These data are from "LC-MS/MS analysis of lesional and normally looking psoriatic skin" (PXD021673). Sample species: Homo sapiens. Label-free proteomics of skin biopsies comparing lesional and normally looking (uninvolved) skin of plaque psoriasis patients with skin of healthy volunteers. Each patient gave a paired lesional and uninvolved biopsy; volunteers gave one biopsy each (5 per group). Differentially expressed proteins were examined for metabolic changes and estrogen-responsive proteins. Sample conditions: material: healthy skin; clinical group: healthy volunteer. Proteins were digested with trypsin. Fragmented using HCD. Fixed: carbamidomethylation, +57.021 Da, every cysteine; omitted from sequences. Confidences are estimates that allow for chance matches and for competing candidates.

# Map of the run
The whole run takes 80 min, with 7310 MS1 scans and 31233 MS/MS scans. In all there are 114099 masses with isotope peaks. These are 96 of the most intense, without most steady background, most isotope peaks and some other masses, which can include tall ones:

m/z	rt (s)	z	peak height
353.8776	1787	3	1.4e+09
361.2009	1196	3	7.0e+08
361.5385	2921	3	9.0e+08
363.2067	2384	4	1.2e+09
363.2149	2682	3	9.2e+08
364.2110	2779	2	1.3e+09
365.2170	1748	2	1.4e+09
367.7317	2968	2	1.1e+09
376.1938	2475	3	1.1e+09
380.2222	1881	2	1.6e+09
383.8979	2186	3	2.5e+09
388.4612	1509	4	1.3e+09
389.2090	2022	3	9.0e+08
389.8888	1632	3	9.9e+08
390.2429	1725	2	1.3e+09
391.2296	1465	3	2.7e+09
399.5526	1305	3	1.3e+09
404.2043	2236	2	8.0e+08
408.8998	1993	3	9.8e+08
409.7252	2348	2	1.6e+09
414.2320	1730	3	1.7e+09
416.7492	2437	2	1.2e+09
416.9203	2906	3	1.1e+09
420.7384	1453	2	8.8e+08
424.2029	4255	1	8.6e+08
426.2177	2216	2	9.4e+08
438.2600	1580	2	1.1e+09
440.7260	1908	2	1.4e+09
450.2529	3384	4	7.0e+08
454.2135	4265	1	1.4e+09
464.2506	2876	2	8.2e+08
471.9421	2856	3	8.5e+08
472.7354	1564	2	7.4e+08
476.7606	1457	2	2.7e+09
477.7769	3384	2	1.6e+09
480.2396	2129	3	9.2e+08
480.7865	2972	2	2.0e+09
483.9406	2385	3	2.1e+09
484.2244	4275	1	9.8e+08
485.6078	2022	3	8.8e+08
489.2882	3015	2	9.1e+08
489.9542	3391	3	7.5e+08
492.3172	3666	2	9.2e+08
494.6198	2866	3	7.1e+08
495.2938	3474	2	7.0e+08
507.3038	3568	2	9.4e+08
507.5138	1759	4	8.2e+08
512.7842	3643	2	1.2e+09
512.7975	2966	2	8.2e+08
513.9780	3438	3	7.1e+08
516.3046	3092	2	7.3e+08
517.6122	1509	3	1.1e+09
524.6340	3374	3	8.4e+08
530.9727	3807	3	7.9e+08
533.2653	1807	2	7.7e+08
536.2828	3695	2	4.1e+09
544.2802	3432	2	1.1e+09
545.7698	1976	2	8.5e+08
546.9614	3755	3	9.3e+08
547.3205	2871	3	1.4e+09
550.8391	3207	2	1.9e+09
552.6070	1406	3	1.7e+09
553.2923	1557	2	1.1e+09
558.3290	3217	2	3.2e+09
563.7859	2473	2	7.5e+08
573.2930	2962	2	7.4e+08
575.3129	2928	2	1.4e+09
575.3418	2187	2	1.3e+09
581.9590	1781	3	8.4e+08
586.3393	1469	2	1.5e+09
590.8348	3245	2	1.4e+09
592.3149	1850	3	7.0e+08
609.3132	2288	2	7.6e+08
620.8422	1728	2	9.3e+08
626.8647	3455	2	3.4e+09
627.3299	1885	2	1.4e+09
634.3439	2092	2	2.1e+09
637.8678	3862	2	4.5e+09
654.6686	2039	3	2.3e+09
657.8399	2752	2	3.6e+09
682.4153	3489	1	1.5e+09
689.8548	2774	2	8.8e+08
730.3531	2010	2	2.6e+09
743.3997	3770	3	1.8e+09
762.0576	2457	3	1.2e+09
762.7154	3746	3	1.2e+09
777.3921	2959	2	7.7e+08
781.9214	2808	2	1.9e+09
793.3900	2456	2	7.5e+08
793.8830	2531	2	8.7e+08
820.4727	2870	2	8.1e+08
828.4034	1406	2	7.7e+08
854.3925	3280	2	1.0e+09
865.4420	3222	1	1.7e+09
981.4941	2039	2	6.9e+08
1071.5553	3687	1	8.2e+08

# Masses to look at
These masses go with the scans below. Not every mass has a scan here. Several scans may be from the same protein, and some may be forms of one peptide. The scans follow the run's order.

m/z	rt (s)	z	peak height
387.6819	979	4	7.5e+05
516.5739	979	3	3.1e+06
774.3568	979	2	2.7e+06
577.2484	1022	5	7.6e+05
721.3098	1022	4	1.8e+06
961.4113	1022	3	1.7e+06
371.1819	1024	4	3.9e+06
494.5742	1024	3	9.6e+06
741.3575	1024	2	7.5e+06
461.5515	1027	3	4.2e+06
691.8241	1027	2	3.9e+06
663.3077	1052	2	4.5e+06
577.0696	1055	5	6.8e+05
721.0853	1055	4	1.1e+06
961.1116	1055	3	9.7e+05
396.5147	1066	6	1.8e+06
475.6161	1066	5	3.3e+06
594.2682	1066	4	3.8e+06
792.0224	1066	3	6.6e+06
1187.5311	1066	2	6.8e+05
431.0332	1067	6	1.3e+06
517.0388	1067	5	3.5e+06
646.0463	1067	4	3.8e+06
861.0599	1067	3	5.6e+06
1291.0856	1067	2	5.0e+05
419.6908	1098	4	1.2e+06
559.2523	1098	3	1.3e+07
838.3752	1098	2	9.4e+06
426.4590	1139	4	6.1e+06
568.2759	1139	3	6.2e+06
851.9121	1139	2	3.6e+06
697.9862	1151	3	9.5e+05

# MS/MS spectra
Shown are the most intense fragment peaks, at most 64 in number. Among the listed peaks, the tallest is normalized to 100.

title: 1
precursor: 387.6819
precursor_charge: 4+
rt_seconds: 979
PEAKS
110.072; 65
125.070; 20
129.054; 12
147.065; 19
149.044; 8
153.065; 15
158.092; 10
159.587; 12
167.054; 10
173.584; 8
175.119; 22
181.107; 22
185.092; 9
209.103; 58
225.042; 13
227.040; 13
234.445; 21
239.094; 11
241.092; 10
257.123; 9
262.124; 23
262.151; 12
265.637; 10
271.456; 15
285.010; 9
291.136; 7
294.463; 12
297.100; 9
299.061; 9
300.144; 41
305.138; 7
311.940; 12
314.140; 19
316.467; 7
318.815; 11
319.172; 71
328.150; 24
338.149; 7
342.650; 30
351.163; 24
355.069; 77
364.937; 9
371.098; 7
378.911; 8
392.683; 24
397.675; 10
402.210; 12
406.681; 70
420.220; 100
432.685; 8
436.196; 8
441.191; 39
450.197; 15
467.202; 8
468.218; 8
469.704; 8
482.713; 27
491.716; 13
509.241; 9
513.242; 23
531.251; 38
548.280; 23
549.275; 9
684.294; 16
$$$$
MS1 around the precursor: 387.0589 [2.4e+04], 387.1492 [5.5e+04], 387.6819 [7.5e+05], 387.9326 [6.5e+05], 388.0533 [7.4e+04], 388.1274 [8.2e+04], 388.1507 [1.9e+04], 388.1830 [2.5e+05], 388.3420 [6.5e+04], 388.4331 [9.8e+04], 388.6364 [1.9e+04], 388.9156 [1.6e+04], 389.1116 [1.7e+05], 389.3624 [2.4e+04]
Top candidate: HAHSGHGQSTQTGSR
Conf.: 99%
Other possibilities: none
Peak identities: 110.072 (imm. H); 158.092 (y1-NH3); 173.584 (b3^2+); 175.119 (y1); 181.107 (a2); 209.103 (b2); 262.151 (y2); 265.637 (y5-H2O^2+); 271.456 (b8^3+); 305.138 (b6-H2O^2+); 314.140 (b6^2+); 319.172 (y3); 328.150 (b3-H2O); 342.650 (b7^2+); 397.675 (b8-H2O^2+); 402.210 (y4-H2O); 406.681 (b8^2+); 420.220 (y4); 441.191 (b9-H2O^2+); 450.197 (b9^2+); 491.716 (b10-H2O^2+); 531.251 (y5-NH3); 548.280 (y5); 684.294 (b7)

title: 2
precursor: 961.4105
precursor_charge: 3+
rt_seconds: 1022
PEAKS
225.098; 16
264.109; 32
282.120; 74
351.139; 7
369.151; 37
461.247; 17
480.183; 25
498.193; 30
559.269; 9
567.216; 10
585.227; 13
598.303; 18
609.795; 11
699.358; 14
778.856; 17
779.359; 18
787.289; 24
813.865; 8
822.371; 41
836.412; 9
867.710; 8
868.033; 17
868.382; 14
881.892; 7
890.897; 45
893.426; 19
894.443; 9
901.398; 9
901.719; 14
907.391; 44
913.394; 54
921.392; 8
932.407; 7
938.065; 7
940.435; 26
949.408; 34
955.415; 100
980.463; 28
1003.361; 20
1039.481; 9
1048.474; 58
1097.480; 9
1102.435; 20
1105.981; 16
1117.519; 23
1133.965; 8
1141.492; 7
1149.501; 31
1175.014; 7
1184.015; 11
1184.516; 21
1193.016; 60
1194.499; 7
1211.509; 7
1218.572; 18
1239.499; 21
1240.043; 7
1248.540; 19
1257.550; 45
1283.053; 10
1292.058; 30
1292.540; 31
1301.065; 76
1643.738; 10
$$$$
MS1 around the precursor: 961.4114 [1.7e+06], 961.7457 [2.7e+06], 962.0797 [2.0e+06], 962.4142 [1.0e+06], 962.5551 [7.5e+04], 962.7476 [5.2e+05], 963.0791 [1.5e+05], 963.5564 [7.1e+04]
Top candidate: SGHSESSDSEVHSGGSHTHSGHTHSQAR
Conf.: 99%
Other possibilities: none
Peak identities: 225.098 (internal-HS); 264.109 (b3-H2O); 282.120 (b3); 351.139 (b4-H2O); 369.151 (b4); 461.247 (y4); 480.183 (b5-H2O); 498.193 (b5); 559.269 (y10^2+); 567.216 (b6-H2O); 585.227 (b6); 598.303 (y5); 609.795 (y11^2+); 699.358 (y6); 778.856 (y15^2+); 779.359 (y15^2+ 13C); 787.289 (b8); 813.865 (y16-NH3^2+); 822.371 (y16^2+); 836.412 (y7); 867.710 (y25^3+); 881.892 (y17-H2O^2+); 890.897 (y17^2+); 893.426 (y8); 913.394 (y26^3+); 932.407 (y27^3+); 940.435 (y18^2+); 955.415 (precursor-H2O^3+); 980.463 (y9); 1003.361 (b10); 1039.481 (y20-H2O^2+); 1048.474 (y20^2+); 1097.480 (y21-NH3^2+); 1102.435 (b11); 1105.981 (y21^2+); 1117.519 (y10); 1133.965 (b23-H2O^2+); 1149.501 (y22^2+); 1184.015 (y23-H2O^2+); 1184.516 (y23-NH3^2+); 1193.016 (y23^2+); 1211.509 (b24^2+); 1218.572 (y11); 1239.499 (b12); 1248.540 (y24-H2O^2+); 1257.550 (y24^2+); 1292.058 (y25-H2O^2+); 1292.540 (y25-NH3^2+); 1301.065 (y25^2+); 1643.738 (y16)

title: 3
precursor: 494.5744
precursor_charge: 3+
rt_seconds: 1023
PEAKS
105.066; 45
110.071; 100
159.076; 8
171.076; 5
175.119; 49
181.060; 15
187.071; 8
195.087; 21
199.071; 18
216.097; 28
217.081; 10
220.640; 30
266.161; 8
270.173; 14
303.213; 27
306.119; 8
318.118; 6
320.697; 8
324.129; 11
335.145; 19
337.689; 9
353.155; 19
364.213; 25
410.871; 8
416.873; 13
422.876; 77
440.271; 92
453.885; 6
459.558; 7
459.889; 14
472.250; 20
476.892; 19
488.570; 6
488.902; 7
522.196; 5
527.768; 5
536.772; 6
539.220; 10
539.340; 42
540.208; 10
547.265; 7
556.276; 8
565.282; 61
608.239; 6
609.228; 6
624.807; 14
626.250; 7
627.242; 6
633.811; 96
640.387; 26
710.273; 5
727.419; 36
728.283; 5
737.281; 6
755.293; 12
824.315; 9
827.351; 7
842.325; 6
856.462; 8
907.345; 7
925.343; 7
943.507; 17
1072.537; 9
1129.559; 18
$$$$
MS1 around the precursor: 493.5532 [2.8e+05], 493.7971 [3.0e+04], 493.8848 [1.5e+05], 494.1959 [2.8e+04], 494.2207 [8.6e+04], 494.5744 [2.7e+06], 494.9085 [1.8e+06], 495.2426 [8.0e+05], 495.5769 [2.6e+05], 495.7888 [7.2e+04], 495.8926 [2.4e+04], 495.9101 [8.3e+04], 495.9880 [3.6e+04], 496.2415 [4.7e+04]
Top candidate: SQHGESESTVHKR
Conf.: 99%
Other possibilities: none
Peak identities: 110.071 (imm. H); 159.076 (internal-GE-CO); 175.119 (y1); 187.071 (internal-GE); 195.087 (internal-HG); 199.071 (b2-NH3); 216.097 (b2); 217.081 (internal-ES); 220.640 (y3^2+); 266.161 (internal-HK); 270.173 (y4^2+); 303.213 (y2); 306.119 (internal-HGE-H2O); 320.697 (y5^2+); 324.129 (internal-HGE); 335.145 (b3-H2O); 353.155 (b3); 364.213 (y6^2+); 422.876 (y11^3+); 440.271 (y3); 472.250 (y8^2+); 488.570 (precursor-H2O^3+); 488.902 (precursor-NH3^3+); 522.196 (b5-NH3); 527.768 (y9-H2O^2+); 536.772 (y9^2+); 539.220 (b5); 539.340 (y4); 556.276 (y10-H2O^2+); 565.282 (y10^2+); 608.239 (b6-H2O); 609.228 (b6-NH3); 624.807 (y11-H2O^2+); 626.250 (b6); 633.811 (y11^2+); 640.387 (y5); 727.419 (y6); 737.281 (b7-H2O); 755.293 (b7); 824.315 (b8-H2O); 842.325 (b8); 856.462 (y7); 1072.537 (y9); 1129.559 (y10)

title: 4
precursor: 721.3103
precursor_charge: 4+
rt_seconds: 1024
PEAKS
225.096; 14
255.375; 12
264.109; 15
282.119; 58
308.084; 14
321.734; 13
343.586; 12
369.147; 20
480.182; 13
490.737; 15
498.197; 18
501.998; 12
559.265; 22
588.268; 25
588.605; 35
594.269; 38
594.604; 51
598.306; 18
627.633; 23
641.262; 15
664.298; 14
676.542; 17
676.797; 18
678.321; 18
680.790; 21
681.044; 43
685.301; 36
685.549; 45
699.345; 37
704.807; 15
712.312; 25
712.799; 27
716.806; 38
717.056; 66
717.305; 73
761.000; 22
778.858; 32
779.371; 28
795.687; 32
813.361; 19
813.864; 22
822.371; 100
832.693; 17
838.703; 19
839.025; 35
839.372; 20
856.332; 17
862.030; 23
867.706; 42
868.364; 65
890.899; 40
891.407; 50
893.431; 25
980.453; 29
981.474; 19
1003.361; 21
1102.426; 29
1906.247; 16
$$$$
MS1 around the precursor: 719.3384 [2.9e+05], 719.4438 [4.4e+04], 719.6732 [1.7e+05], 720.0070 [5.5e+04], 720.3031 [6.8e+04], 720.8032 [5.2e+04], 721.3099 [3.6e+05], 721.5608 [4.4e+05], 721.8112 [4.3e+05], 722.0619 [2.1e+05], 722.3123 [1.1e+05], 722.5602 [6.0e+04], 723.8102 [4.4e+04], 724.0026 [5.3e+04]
The same neutral mass as scan 2, in a different charge state and at about the same time. The peaks in common include that scan's y6, y8, y9, y10^2+, y15^2+, y16^2+, y17^2+ and y25^3+.
Top candidate: SGHSESSDSEVHSGGSHTHSGHTHSQAR
Conf.: 90%
Other possibilities: none
Peak identities: 225.096 (internal-HS); 264.109 (b3-H2O); 282.119 (b3); 369.147 (b4); 480.182 (b5-H2O); 490.737 (y9^2+); 498.197 (b5); 559.265 (y10^2+); 594.269 (y17^3+); 594.604 (y17^3+ 13C); 598.306 (y5); 678.321 (y12^2+); 699.345 (y6); 716.806 (precursor-H2O^4+); 717.056 (precursor-NH3^4+); 717.305 (precursor-NH3^4+ 13C); 778.858 (y15^2+); 795.687 (y23^3+); 813.361 (y16-H2O^2+); 813.864 (y16-NH3^2+); 822.371 (y16^2+); 838.703 (y24^3+); 867.706 (y25^3+); 890.899 (y17^2+); 891.407 (y17^2+ 13C); 893.431 (y8); 980.453 (y9); 1003.361 (b10); 1102.426 (b11)

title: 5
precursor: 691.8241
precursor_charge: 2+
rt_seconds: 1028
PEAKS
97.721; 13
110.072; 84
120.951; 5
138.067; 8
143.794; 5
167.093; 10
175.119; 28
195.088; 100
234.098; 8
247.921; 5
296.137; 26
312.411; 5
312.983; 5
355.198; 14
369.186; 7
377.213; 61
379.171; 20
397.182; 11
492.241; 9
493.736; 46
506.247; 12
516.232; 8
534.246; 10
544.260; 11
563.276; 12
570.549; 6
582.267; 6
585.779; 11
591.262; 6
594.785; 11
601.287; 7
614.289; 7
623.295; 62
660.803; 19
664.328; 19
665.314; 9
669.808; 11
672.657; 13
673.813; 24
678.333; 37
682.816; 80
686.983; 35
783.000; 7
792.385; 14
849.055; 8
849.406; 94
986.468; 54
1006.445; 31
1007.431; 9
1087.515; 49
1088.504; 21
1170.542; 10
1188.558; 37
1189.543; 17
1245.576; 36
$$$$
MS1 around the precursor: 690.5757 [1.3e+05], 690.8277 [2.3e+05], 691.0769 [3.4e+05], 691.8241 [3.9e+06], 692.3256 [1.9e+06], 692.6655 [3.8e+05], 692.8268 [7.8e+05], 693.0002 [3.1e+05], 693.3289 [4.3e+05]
Top candidate: HGTTHGQTADTTR
Conf.: 99%
Other possibilities: none
Peak identities: 110.072 (imm. H); 167.093 (a2); 175.119 (y1); 195.088 (b2); 296.137 (b3); 369.186 (a4); 377.213 (y3); 379.171 (b4-H2O); 397.182 (b4); 492.241 (y4); 493.736 (y9^2+); 506.247 (a5); 516.232 (b5-H2O); 534.246 (b5); 544.260 (y10^2+); 563.276 (y5); 585.779 (y11-H2O^2+); 591.262 (b6); 594.785 (y11^2+); 614.289 (y12-H2O^2+); 623.295 (y12^2+); 664.328 (y6); 682.816 (precursor-H2O^2+); 792.385 (y7); 849.406 (y8); 986.468 (y9); 1006.445 (b10); 1087.515 (y10); 1170.542 (y11-H2O); 1188.558 (y11); 1245.576 (y12)

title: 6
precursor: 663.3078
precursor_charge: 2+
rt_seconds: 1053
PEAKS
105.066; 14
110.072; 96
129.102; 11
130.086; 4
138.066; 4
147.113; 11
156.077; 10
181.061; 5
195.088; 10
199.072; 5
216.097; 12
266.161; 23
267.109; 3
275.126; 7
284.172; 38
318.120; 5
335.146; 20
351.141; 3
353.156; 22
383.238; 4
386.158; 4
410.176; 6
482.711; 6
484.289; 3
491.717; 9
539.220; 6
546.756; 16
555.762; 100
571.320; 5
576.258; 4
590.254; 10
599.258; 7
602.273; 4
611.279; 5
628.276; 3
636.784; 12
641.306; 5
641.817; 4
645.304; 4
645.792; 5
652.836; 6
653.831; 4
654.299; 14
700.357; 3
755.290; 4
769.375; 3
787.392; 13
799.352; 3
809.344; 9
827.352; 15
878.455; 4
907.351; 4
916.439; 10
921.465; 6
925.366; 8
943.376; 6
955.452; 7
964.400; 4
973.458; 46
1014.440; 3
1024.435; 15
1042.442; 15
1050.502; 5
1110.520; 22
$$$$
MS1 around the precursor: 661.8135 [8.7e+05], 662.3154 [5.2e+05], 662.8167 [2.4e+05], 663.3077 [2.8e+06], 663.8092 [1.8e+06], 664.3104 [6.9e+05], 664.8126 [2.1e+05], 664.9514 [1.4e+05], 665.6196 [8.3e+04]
Against scan 3, the neutral mass is about 156.10 Da lighter. Recurring here: that scan's b2, b3, b5 and b7. Shifted by that mass: scan 3's y2 to 147.113 (y1 here), y3 to 284.172 (y2 here), y4 to 383.238 (y3 here), y5 to 484.289 (y4 here), y6 to 571.320 (y5 here).
Top candidate: SQHGESESTVHK
Conf.: 99%
Other possibilities: none
Peak identities: 110.072 (imm. H); 129.102 (y1-H2O); 130.086 (y1-NH3); 147.113 (y1); 195.088 (internal-HG); 199.072 (b2-NH3); 216.097 (b2); 266.161 (y2-H2O); 284.172 (y2); 335.146 (b3-H2O); 353.156 (b3); 383.238 (y3); 410.176 (b4); 484.289 (y4); 539.220 (b5); 546.756 (y10-H2O^2+); 555.762 (y10^2+); 571.320 (y5); 590.254 (b11^2+); 611.279 (y11-NH3^2+); 654.299 (precursor-H2O^2+); 700.357 (y6); 755.290 (b7); 769.375 (y7-H2O); 787.392 (y7); 916.439 (y8); 925.366 (b9-H2O); 943.376 (b9); 955.452 (y9-H2O); 973.458 (y9); 1024.435 (b10-H2O); 1042.442 (b10); 1110.520 (y10)

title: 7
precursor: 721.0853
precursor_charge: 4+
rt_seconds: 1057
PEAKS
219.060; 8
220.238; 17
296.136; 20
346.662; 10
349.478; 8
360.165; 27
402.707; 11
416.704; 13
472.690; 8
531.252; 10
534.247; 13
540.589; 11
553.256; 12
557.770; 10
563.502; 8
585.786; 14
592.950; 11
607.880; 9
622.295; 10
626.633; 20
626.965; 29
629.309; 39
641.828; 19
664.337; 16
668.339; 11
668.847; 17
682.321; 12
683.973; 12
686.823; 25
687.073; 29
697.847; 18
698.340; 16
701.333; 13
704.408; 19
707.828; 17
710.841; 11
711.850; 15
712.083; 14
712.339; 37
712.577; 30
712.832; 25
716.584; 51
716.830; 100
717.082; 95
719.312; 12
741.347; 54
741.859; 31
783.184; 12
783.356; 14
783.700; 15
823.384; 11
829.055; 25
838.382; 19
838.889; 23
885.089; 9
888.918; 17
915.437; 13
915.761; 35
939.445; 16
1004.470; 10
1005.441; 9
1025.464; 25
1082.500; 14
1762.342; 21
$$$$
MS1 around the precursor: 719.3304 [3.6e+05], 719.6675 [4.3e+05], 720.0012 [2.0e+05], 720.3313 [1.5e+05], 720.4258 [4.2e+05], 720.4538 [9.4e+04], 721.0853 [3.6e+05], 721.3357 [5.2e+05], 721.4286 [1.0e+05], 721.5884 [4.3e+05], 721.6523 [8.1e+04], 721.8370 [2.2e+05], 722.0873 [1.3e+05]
Top candidate: HGTTHGQIGDTTGHSHSGHGQSTQRGSR
Conf.: 90%
Other possibilities: none
Peak identities: 296.136 (b3); 360.165 (b7^2+); 416.704 (b8^2+); 534.247 (b5); 553.256 (b11^2+); 585.786 (y11^2+); 592.950 (y17^3+); 626.633 (y18^3+); 626.965 (y18^3+ 13C); 629.309 (y12^2+); 683.973 (y20^3+); 686.823 (y27^4+); 687.073 (y27^4+ 13C); 697.847 (y13^2+); 716.584 (precursor-H2O^4+); 716.830 (precursor-NH3^4+); 717.082 (precursor-NH3^4+ 13C); 719.312 (b7); 741.347 (y14^2+); 783.356 (y23^3+); 829.055 (y24^3+); 838.382 (y16^2+); 838.889 (y16^2+ 13C); 888.918 (y17^2+); 915.437 (y27^3+); 939.445 (y18^2+); 1004.470 (b10); 1025.464 (y20^2+)

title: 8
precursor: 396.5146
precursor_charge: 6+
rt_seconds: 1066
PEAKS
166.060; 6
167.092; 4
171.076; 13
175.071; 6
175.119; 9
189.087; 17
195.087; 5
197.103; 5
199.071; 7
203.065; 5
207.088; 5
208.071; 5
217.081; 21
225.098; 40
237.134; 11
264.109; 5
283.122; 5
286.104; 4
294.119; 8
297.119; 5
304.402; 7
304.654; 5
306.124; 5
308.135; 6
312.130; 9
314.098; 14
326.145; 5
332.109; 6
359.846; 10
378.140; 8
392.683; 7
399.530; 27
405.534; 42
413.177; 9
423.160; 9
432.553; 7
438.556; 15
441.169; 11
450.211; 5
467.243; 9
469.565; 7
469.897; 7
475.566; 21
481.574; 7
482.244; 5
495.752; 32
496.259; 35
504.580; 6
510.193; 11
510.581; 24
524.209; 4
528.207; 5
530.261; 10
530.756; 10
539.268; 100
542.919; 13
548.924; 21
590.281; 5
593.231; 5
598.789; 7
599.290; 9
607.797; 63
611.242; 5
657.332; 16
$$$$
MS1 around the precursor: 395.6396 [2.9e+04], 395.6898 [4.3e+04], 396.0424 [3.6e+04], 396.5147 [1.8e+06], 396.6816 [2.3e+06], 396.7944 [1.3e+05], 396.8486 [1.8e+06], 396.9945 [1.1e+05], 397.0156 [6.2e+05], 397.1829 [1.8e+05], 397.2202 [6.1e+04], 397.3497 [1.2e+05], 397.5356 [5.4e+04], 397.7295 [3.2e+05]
Top candidate: TSHSESTDSEVHSGGSHRPHSR
Conf.: 99%
Other possibilities: none
Peak identities: 171.076 (b2-H2O); 175.071 (internal-DS-CO); 175.119 (y1); 189.087 (b2); 197.103 (internal-SH-CO); 199.071 (internal-SE-H2O); 203.065 (internal-DS); 207.088 (internal-SH-H2O); 217.081 (internal-SE); 225.098 (internal-SH); 237.134 (internal-VH); 294.119 (internal-SHS-H2O); 306.124 (b6-H2O^2+); 308.135 (b3-H2O); 312.130 (internal-SHS); 314.098 (internal-DSE-H2O); 326.145 (b3); 332.109 (internal-DSE); 359.846 (y10^3+); 405.534 (y11^3+); 413.177 (b4); 438.556 (y12^3+); 441.169 (internal-SHSE); 467.243 (y8^2+); 481.574 (y13^3+); 495.752 (y9^2+); 496.259 (y4); 510.581 (y14^3+); 524.209 (b5-H2O); 530.261 (y10-H2O^2+); 530.756 (y10-NH3^2+); 539.268 (y10^2+); 548.924 (y15^3+); 598.789 (y11-H2O^2+); 599.290 (y11-NH3^2+); 607.797 (y11^2+); 611.242 (b6-H2O); 657.332 (y12^2+)

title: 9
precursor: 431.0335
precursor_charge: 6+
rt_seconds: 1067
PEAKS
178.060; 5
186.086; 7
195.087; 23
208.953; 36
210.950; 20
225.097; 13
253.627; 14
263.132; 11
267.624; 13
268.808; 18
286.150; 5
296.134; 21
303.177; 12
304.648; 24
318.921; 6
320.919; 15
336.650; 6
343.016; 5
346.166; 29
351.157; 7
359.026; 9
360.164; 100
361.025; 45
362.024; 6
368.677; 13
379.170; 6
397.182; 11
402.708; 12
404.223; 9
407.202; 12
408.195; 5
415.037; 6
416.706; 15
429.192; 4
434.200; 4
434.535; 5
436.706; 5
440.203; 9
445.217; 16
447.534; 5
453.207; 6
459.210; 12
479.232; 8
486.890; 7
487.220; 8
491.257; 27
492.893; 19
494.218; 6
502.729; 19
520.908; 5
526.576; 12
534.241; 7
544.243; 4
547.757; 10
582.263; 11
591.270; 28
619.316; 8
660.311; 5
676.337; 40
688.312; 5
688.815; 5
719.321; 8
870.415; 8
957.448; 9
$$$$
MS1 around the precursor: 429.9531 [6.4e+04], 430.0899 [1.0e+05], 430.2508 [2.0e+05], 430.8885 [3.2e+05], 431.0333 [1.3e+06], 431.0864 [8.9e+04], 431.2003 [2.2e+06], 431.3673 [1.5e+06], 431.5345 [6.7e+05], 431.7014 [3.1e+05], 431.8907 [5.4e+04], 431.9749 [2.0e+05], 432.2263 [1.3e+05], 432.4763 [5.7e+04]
Relative to scan 7, this peptide measures about 300.15 Da lighter. Recurring here: scan 7's b3, b5, b7, b7^2+ and b8^2+. Shifted by that mass, divided by the ion's charge: that scan's y12^2+ to 479.232 (y9^2+ here), y13^2+ to 547.757 (y10^2+ here), y16^2+ to 688.312 (y13^2+ here), y17^3+ to 492.893 (y14^3+ here), y18^3+ to 526.576 (y15^3+ here).
Top candidate: HGTTHGQIGDTTGHSHSGHGQSTQR
Conf.: 99%
Other possibilities: none
Peak identities: 186.086 (internal-GQ); 195.087 (b2); 225.097 (internal-HS); 267.624 (b5^2+); 286.150 (y2-NH3); 296.134 (b3); 303.177 (y2); 351.157 (b7-H2O^2+); 360.164 (b7^2+); 379.170 (b4-H2O); 397.182 (b4); 404.223 (y3); 407.202 (y7^2+); 408.195 (b8-NH3^2+); 416.706 (b8^2+); 436.706 (b9-NH3^2+); 440.203 (y12^3+); 445.217 (b9^2+); 459.210 (y13^3+); 479.232 (y9^2+); 491.257 (y4); 492.893 (y14^3+); 494.218 (b10-NH3^2+); 502.729 (b10^2+); 526.576 (y15^3+); 534.241 (b5); 544.243 (b11-H2O^2+); 547.757 (y10^2+); 582.263 (y11-H2O^2+); 619.316 (y5); 676.337 (y6); 688.312 (y13^2+); 688.815 (y13^2+ 13C); 719.321 (b7); 870.415 (y8); 957.448 (y9)

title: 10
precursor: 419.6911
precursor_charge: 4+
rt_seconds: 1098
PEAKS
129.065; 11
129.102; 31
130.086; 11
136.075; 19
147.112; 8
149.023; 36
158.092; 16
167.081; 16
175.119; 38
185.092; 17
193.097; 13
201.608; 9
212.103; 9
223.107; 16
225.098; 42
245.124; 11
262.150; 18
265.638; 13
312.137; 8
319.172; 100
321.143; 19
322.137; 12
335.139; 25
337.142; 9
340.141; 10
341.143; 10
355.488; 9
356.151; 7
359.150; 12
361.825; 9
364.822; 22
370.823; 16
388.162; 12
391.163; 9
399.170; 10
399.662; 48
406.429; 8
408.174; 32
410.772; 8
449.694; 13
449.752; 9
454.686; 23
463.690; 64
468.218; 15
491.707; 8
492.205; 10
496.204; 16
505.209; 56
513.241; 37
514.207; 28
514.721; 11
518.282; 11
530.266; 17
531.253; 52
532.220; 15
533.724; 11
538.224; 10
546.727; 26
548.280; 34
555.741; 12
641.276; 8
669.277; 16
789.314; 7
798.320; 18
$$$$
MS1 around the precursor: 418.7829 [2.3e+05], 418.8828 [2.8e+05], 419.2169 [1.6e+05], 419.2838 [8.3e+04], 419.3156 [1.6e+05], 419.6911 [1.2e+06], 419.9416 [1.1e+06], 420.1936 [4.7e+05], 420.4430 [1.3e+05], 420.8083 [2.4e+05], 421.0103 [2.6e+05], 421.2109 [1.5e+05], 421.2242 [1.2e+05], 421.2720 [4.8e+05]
Top candidate: HSYSGHEQTTQTGSR
Conf.: 99%
Other possibilities: none
Peak identities: 136.075 (imm. Y); 158.092 (y1-NH3); 175.119 (y1); 201.608 (y4-H2O^2+); 225.098 (b2); 245.124 (y2-NH3); 262.150 (y2); 265.638 (y5-H2O^2+); 319.172 (y3); 335.139 (b6^2+); 388.162 (b3); 399.662 (b7^2+); 454.686 (b8-H2O^2+); 463.690 (b8^2+); 505.209 (b9-H2O^2+); 514.207 (b9^2+); 530.266 (y5-H2O); 531.253 (y5-NH3); 532.220 (b5); 548.280 (y5); 555.741 (b10-H2O^2+); 641.276 (a6); 669.277 (b6); 798.320 (b7)

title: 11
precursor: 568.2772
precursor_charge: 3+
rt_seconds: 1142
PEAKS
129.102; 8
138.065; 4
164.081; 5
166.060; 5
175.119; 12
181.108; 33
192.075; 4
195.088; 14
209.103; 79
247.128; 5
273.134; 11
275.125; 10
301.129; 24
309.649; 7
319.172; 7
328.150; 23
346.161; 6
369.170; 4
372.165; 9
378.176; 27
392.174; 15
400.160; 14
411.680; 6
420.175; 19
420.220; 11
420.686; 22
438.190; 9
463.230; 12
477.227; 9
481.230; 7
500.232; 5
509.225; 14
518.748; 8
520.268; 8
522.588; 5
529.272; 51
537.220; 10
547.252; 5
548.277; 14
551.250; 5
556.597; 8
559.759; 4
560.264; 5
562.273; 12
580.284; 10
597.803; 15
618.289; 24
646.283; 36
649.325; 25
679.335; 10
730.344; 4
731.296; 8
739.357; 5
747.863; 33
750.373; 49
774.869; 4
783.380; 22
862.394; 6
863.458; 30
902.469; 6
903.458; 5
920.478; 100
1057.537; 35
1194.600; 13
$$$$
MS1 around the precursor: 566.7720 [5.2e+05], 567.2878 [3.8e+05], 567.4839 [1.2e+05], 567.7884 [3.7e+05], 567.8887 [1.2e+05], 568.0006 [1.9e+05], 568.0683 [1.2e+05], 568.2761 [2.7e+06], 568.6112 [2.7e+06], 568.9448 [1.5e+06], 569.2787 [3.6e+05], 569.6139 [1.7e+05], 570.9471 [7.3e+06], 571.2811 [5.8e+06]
Top candidate: HAHYHHGLTTQTGSR
Conf.: 99%
Other possibilities: none
Peak identities: 175.119 (y1); 181.108 (a2); 195.088 (internal-HG); 209.103 (b2); 247.128 (internal-HH-CO); 273.134 (internal-HY-CO); 275.125 (internal-HH); 301.129 (internal-HY); 319.172 (y3); 328.150 (b3-H2O); 346.161 (b3); 372.165 (internal-AHY); 392.174 (b6^2+); 411.680 (b7-H2O^2+); 420.220 (y4); 420.686 (b7^2+); 438.190 (internal-HYH); 477.227 (b8^2+); 481.230 (a4); 509.225 (b4); 518.748 (b9-H2O^2+); 520.268 (y10-H2O^2+); 522.588 (y14^3+); 529.272 (y10^2+); 548.277 (y5); 562.273 (precursor-H2O^3+); 597.803 (y11^2+); 618.289 (a5); 646.283 (b5); 649.325 (y6); 679.335 (y12^2+); 747.863 (y13^2+); 750.373 (y7); 774.869 (y14-NH3^2+); 783.380 (y14^2+); 863.458 (y8); 902.469 (y9-H2O); 903.458 (y9-NH3); 920.478 (y9); 1057.537 (y10); 1194.600 (y11)

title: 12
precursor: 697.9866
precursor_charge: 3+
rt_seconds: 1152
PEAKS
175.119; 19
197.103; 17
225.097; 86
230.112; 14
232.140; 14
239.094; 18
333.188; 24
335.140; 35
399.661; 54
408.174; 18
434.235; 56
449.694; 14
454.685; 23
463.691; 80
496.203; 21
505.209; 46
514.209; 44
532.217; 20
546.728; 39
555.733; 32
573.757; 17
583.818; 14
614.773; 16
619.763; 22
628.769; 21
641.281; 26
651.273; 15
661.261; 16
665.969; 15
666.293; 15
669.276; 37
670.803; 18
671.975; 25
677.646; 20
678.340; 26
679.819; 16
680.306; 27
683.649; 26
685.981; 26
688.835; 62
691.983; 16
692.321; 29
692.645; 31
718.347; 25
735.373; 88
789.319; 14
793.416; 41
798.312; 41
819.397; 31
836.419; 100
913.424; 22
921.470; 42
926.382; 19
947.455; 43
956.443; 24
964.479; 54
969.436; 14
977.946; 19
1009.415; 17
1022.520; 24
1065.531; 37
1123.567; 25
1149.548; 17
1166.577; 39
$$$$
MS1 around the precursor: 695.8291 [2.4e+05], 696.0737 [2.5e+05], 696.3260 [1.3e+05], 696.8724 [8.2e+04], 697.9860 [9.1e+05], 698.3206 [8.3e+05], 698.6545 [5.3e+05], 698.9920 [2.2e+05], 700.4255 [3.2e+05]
Against scan 10, the neutral mass is about 416.20 Da heavier. Shared peaks include scan 10's b5, b6, b6^2+, b7, b7^2+, b8^2+, b9^2+ and y1. Moved by the same mass: that scan's y3 to 735.373 (y7 here), y5 to 964.479 (y9 here).
Top candidate: HSYSGHEQTTQTGSR[+0.9840]TTGR
Conf.: 90%
Other possibilities: none
Peak identities: 175.119 (y1); 197.103 (a2); 225.097 (b2); 230.112 (internal-QT); 232.140 (y2); 333.188 (y3); 335.140 (b6^2+); 399.661 (b7^2+); 434.235 (y4); 454.685 (b8-H2O^2+); 463.691 (b8^2+); 505.209 (b9-H2O^2+); 514.209 (b9^2+); 532.217 (b5); 555.733 (b10-H2O^2+); 619.763 (b11-H2O^2+); 628.769 (b11^2+); 641.281 (a6); 669.276 (b6); 691.983 (precursor-H2O^3+); 692.321 (precursor-H2O^3+ 13C); 718.347 (y7-NH3); 735.373 (y7); 798.312 (b7); 819.397 (y8-NH3); 836.419 (y8); 926.382 (b8); 947.455 (y9-NH3); 964.479 (y9); 969.436 (y18-NH3^2+); 977.946 (y18^2+); 1009.415 (b9-H2O); 1065.531 (y10); 1149.548 (y11-NH3); 1166.577 (y11)

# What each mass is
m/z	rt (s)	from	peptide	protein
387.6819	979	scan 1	HAHSGHGQSTQTGSR	FLG2
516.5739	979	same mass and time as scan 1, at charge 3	HAHSGHGQSTQTGSR	FLG2
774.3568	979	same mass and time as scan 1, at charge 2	HAHSGHGQSTQTGSR	FLG2
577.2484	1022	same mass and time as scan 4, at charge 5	SGHSESSDSEVHSGGSHTHSGHTHSQAR	FLG2
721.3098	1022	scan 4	SGHSESSDSEVHSGGSHTHSGHTHSQAR	FLG2
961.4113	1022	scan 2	SGHSESSDSEVHSGGSHTHSGHTHSQAR	FLG2
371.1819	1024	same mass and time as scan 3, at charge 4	SQHGESESTVHKR	FLG2
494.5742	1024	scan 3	SQHGESESTVHKR	FLG2
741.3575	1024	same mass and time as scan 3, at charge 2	SQHGESESTVHKR	FLG2
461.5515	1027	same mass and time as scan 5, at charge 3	HGTTHGQTADTTR	FLG2
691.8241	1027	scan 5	HGTTHGQTADTTR	FLG2
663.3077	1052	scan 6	SQHGESESTVHK	FLG2
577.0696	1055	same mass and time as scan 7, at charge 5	HGTTHGQIGDTTGHSHSGHGQSTQRGSR	FLG2
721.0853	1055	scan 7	HGTTHGQIGDTTGHSHSGHGQSTQRGSR	FLG2
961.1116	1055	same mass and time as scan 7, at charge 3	HGTTHGQIGDTTGHSHSGHGQSTQRGSR	FLG2
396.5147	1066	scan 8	TSHSESTDSEVHSGGSHRPHSR	FLG2
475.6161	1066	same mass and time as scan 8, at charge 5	TSHSESTDSEVHSGGSHRPHSR	FLG2
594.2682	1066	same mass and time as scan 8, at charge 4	TSHSESTDSEVHSGGSHRPHSR	FLG2
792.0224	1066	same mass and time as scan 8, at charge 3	TSHSESTDSEVHSGGSHRPHSR	FLG2
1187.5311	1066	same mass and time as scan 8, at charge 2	TSHSESTDSEVHSGGSHRPHSR	FLG2
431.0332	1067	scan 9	HGTTHGQIGDTTGHSHSGHGQSTQR	FLG2
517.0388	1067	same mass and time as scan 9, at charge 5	HGTTHGQIGDTTGHSHSGHGQSTQR	FLG2
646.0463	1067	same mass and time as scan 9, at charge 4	HGTTHGQIGDTTGHSHSGHGQSTQR	FLG2
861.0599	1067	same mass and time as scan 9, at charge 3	HGTTHGQIGDTTGHSHSGHGQSTQR	FLG2
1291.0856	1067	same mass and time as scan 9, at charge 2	HGTTHGQIGDTTGHSHSGHGQSTQR	FLG2
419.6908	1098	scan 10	HSYSGHEQTTQTGSR	FLG2
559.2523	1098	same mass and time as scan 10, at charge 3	HSYSGHEQTTQTGSR	FLG2
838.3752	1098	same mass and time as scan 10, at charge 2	HSYSGHEQTTQTGSR	FLG2
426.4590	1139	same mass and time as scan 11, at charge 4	HAHYHHGLTTQTGSR	FLG2
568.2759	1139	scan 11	HAHYHHGLTTQTGSR	FLG2
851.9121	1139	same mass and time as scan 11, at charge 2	HAHYHHGLTTQTGSR	FLG2
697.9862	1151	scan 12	HSYSGHEQTTQTGSR[+0.9840]TTGR	FLG2

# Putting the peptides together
- Scans 1, 2, 3, 4, 5, 6, 7, 8, 9, 10, 11 and 12: 11 peptides of Filaggrin-2 (FLG2, Q5D862). These scans cover residues 1553-1571, 1574-1595, 1617-1644, 1705-1719, 1780-1794, 1878-1918 and 1994-2006 of its 2391 residues.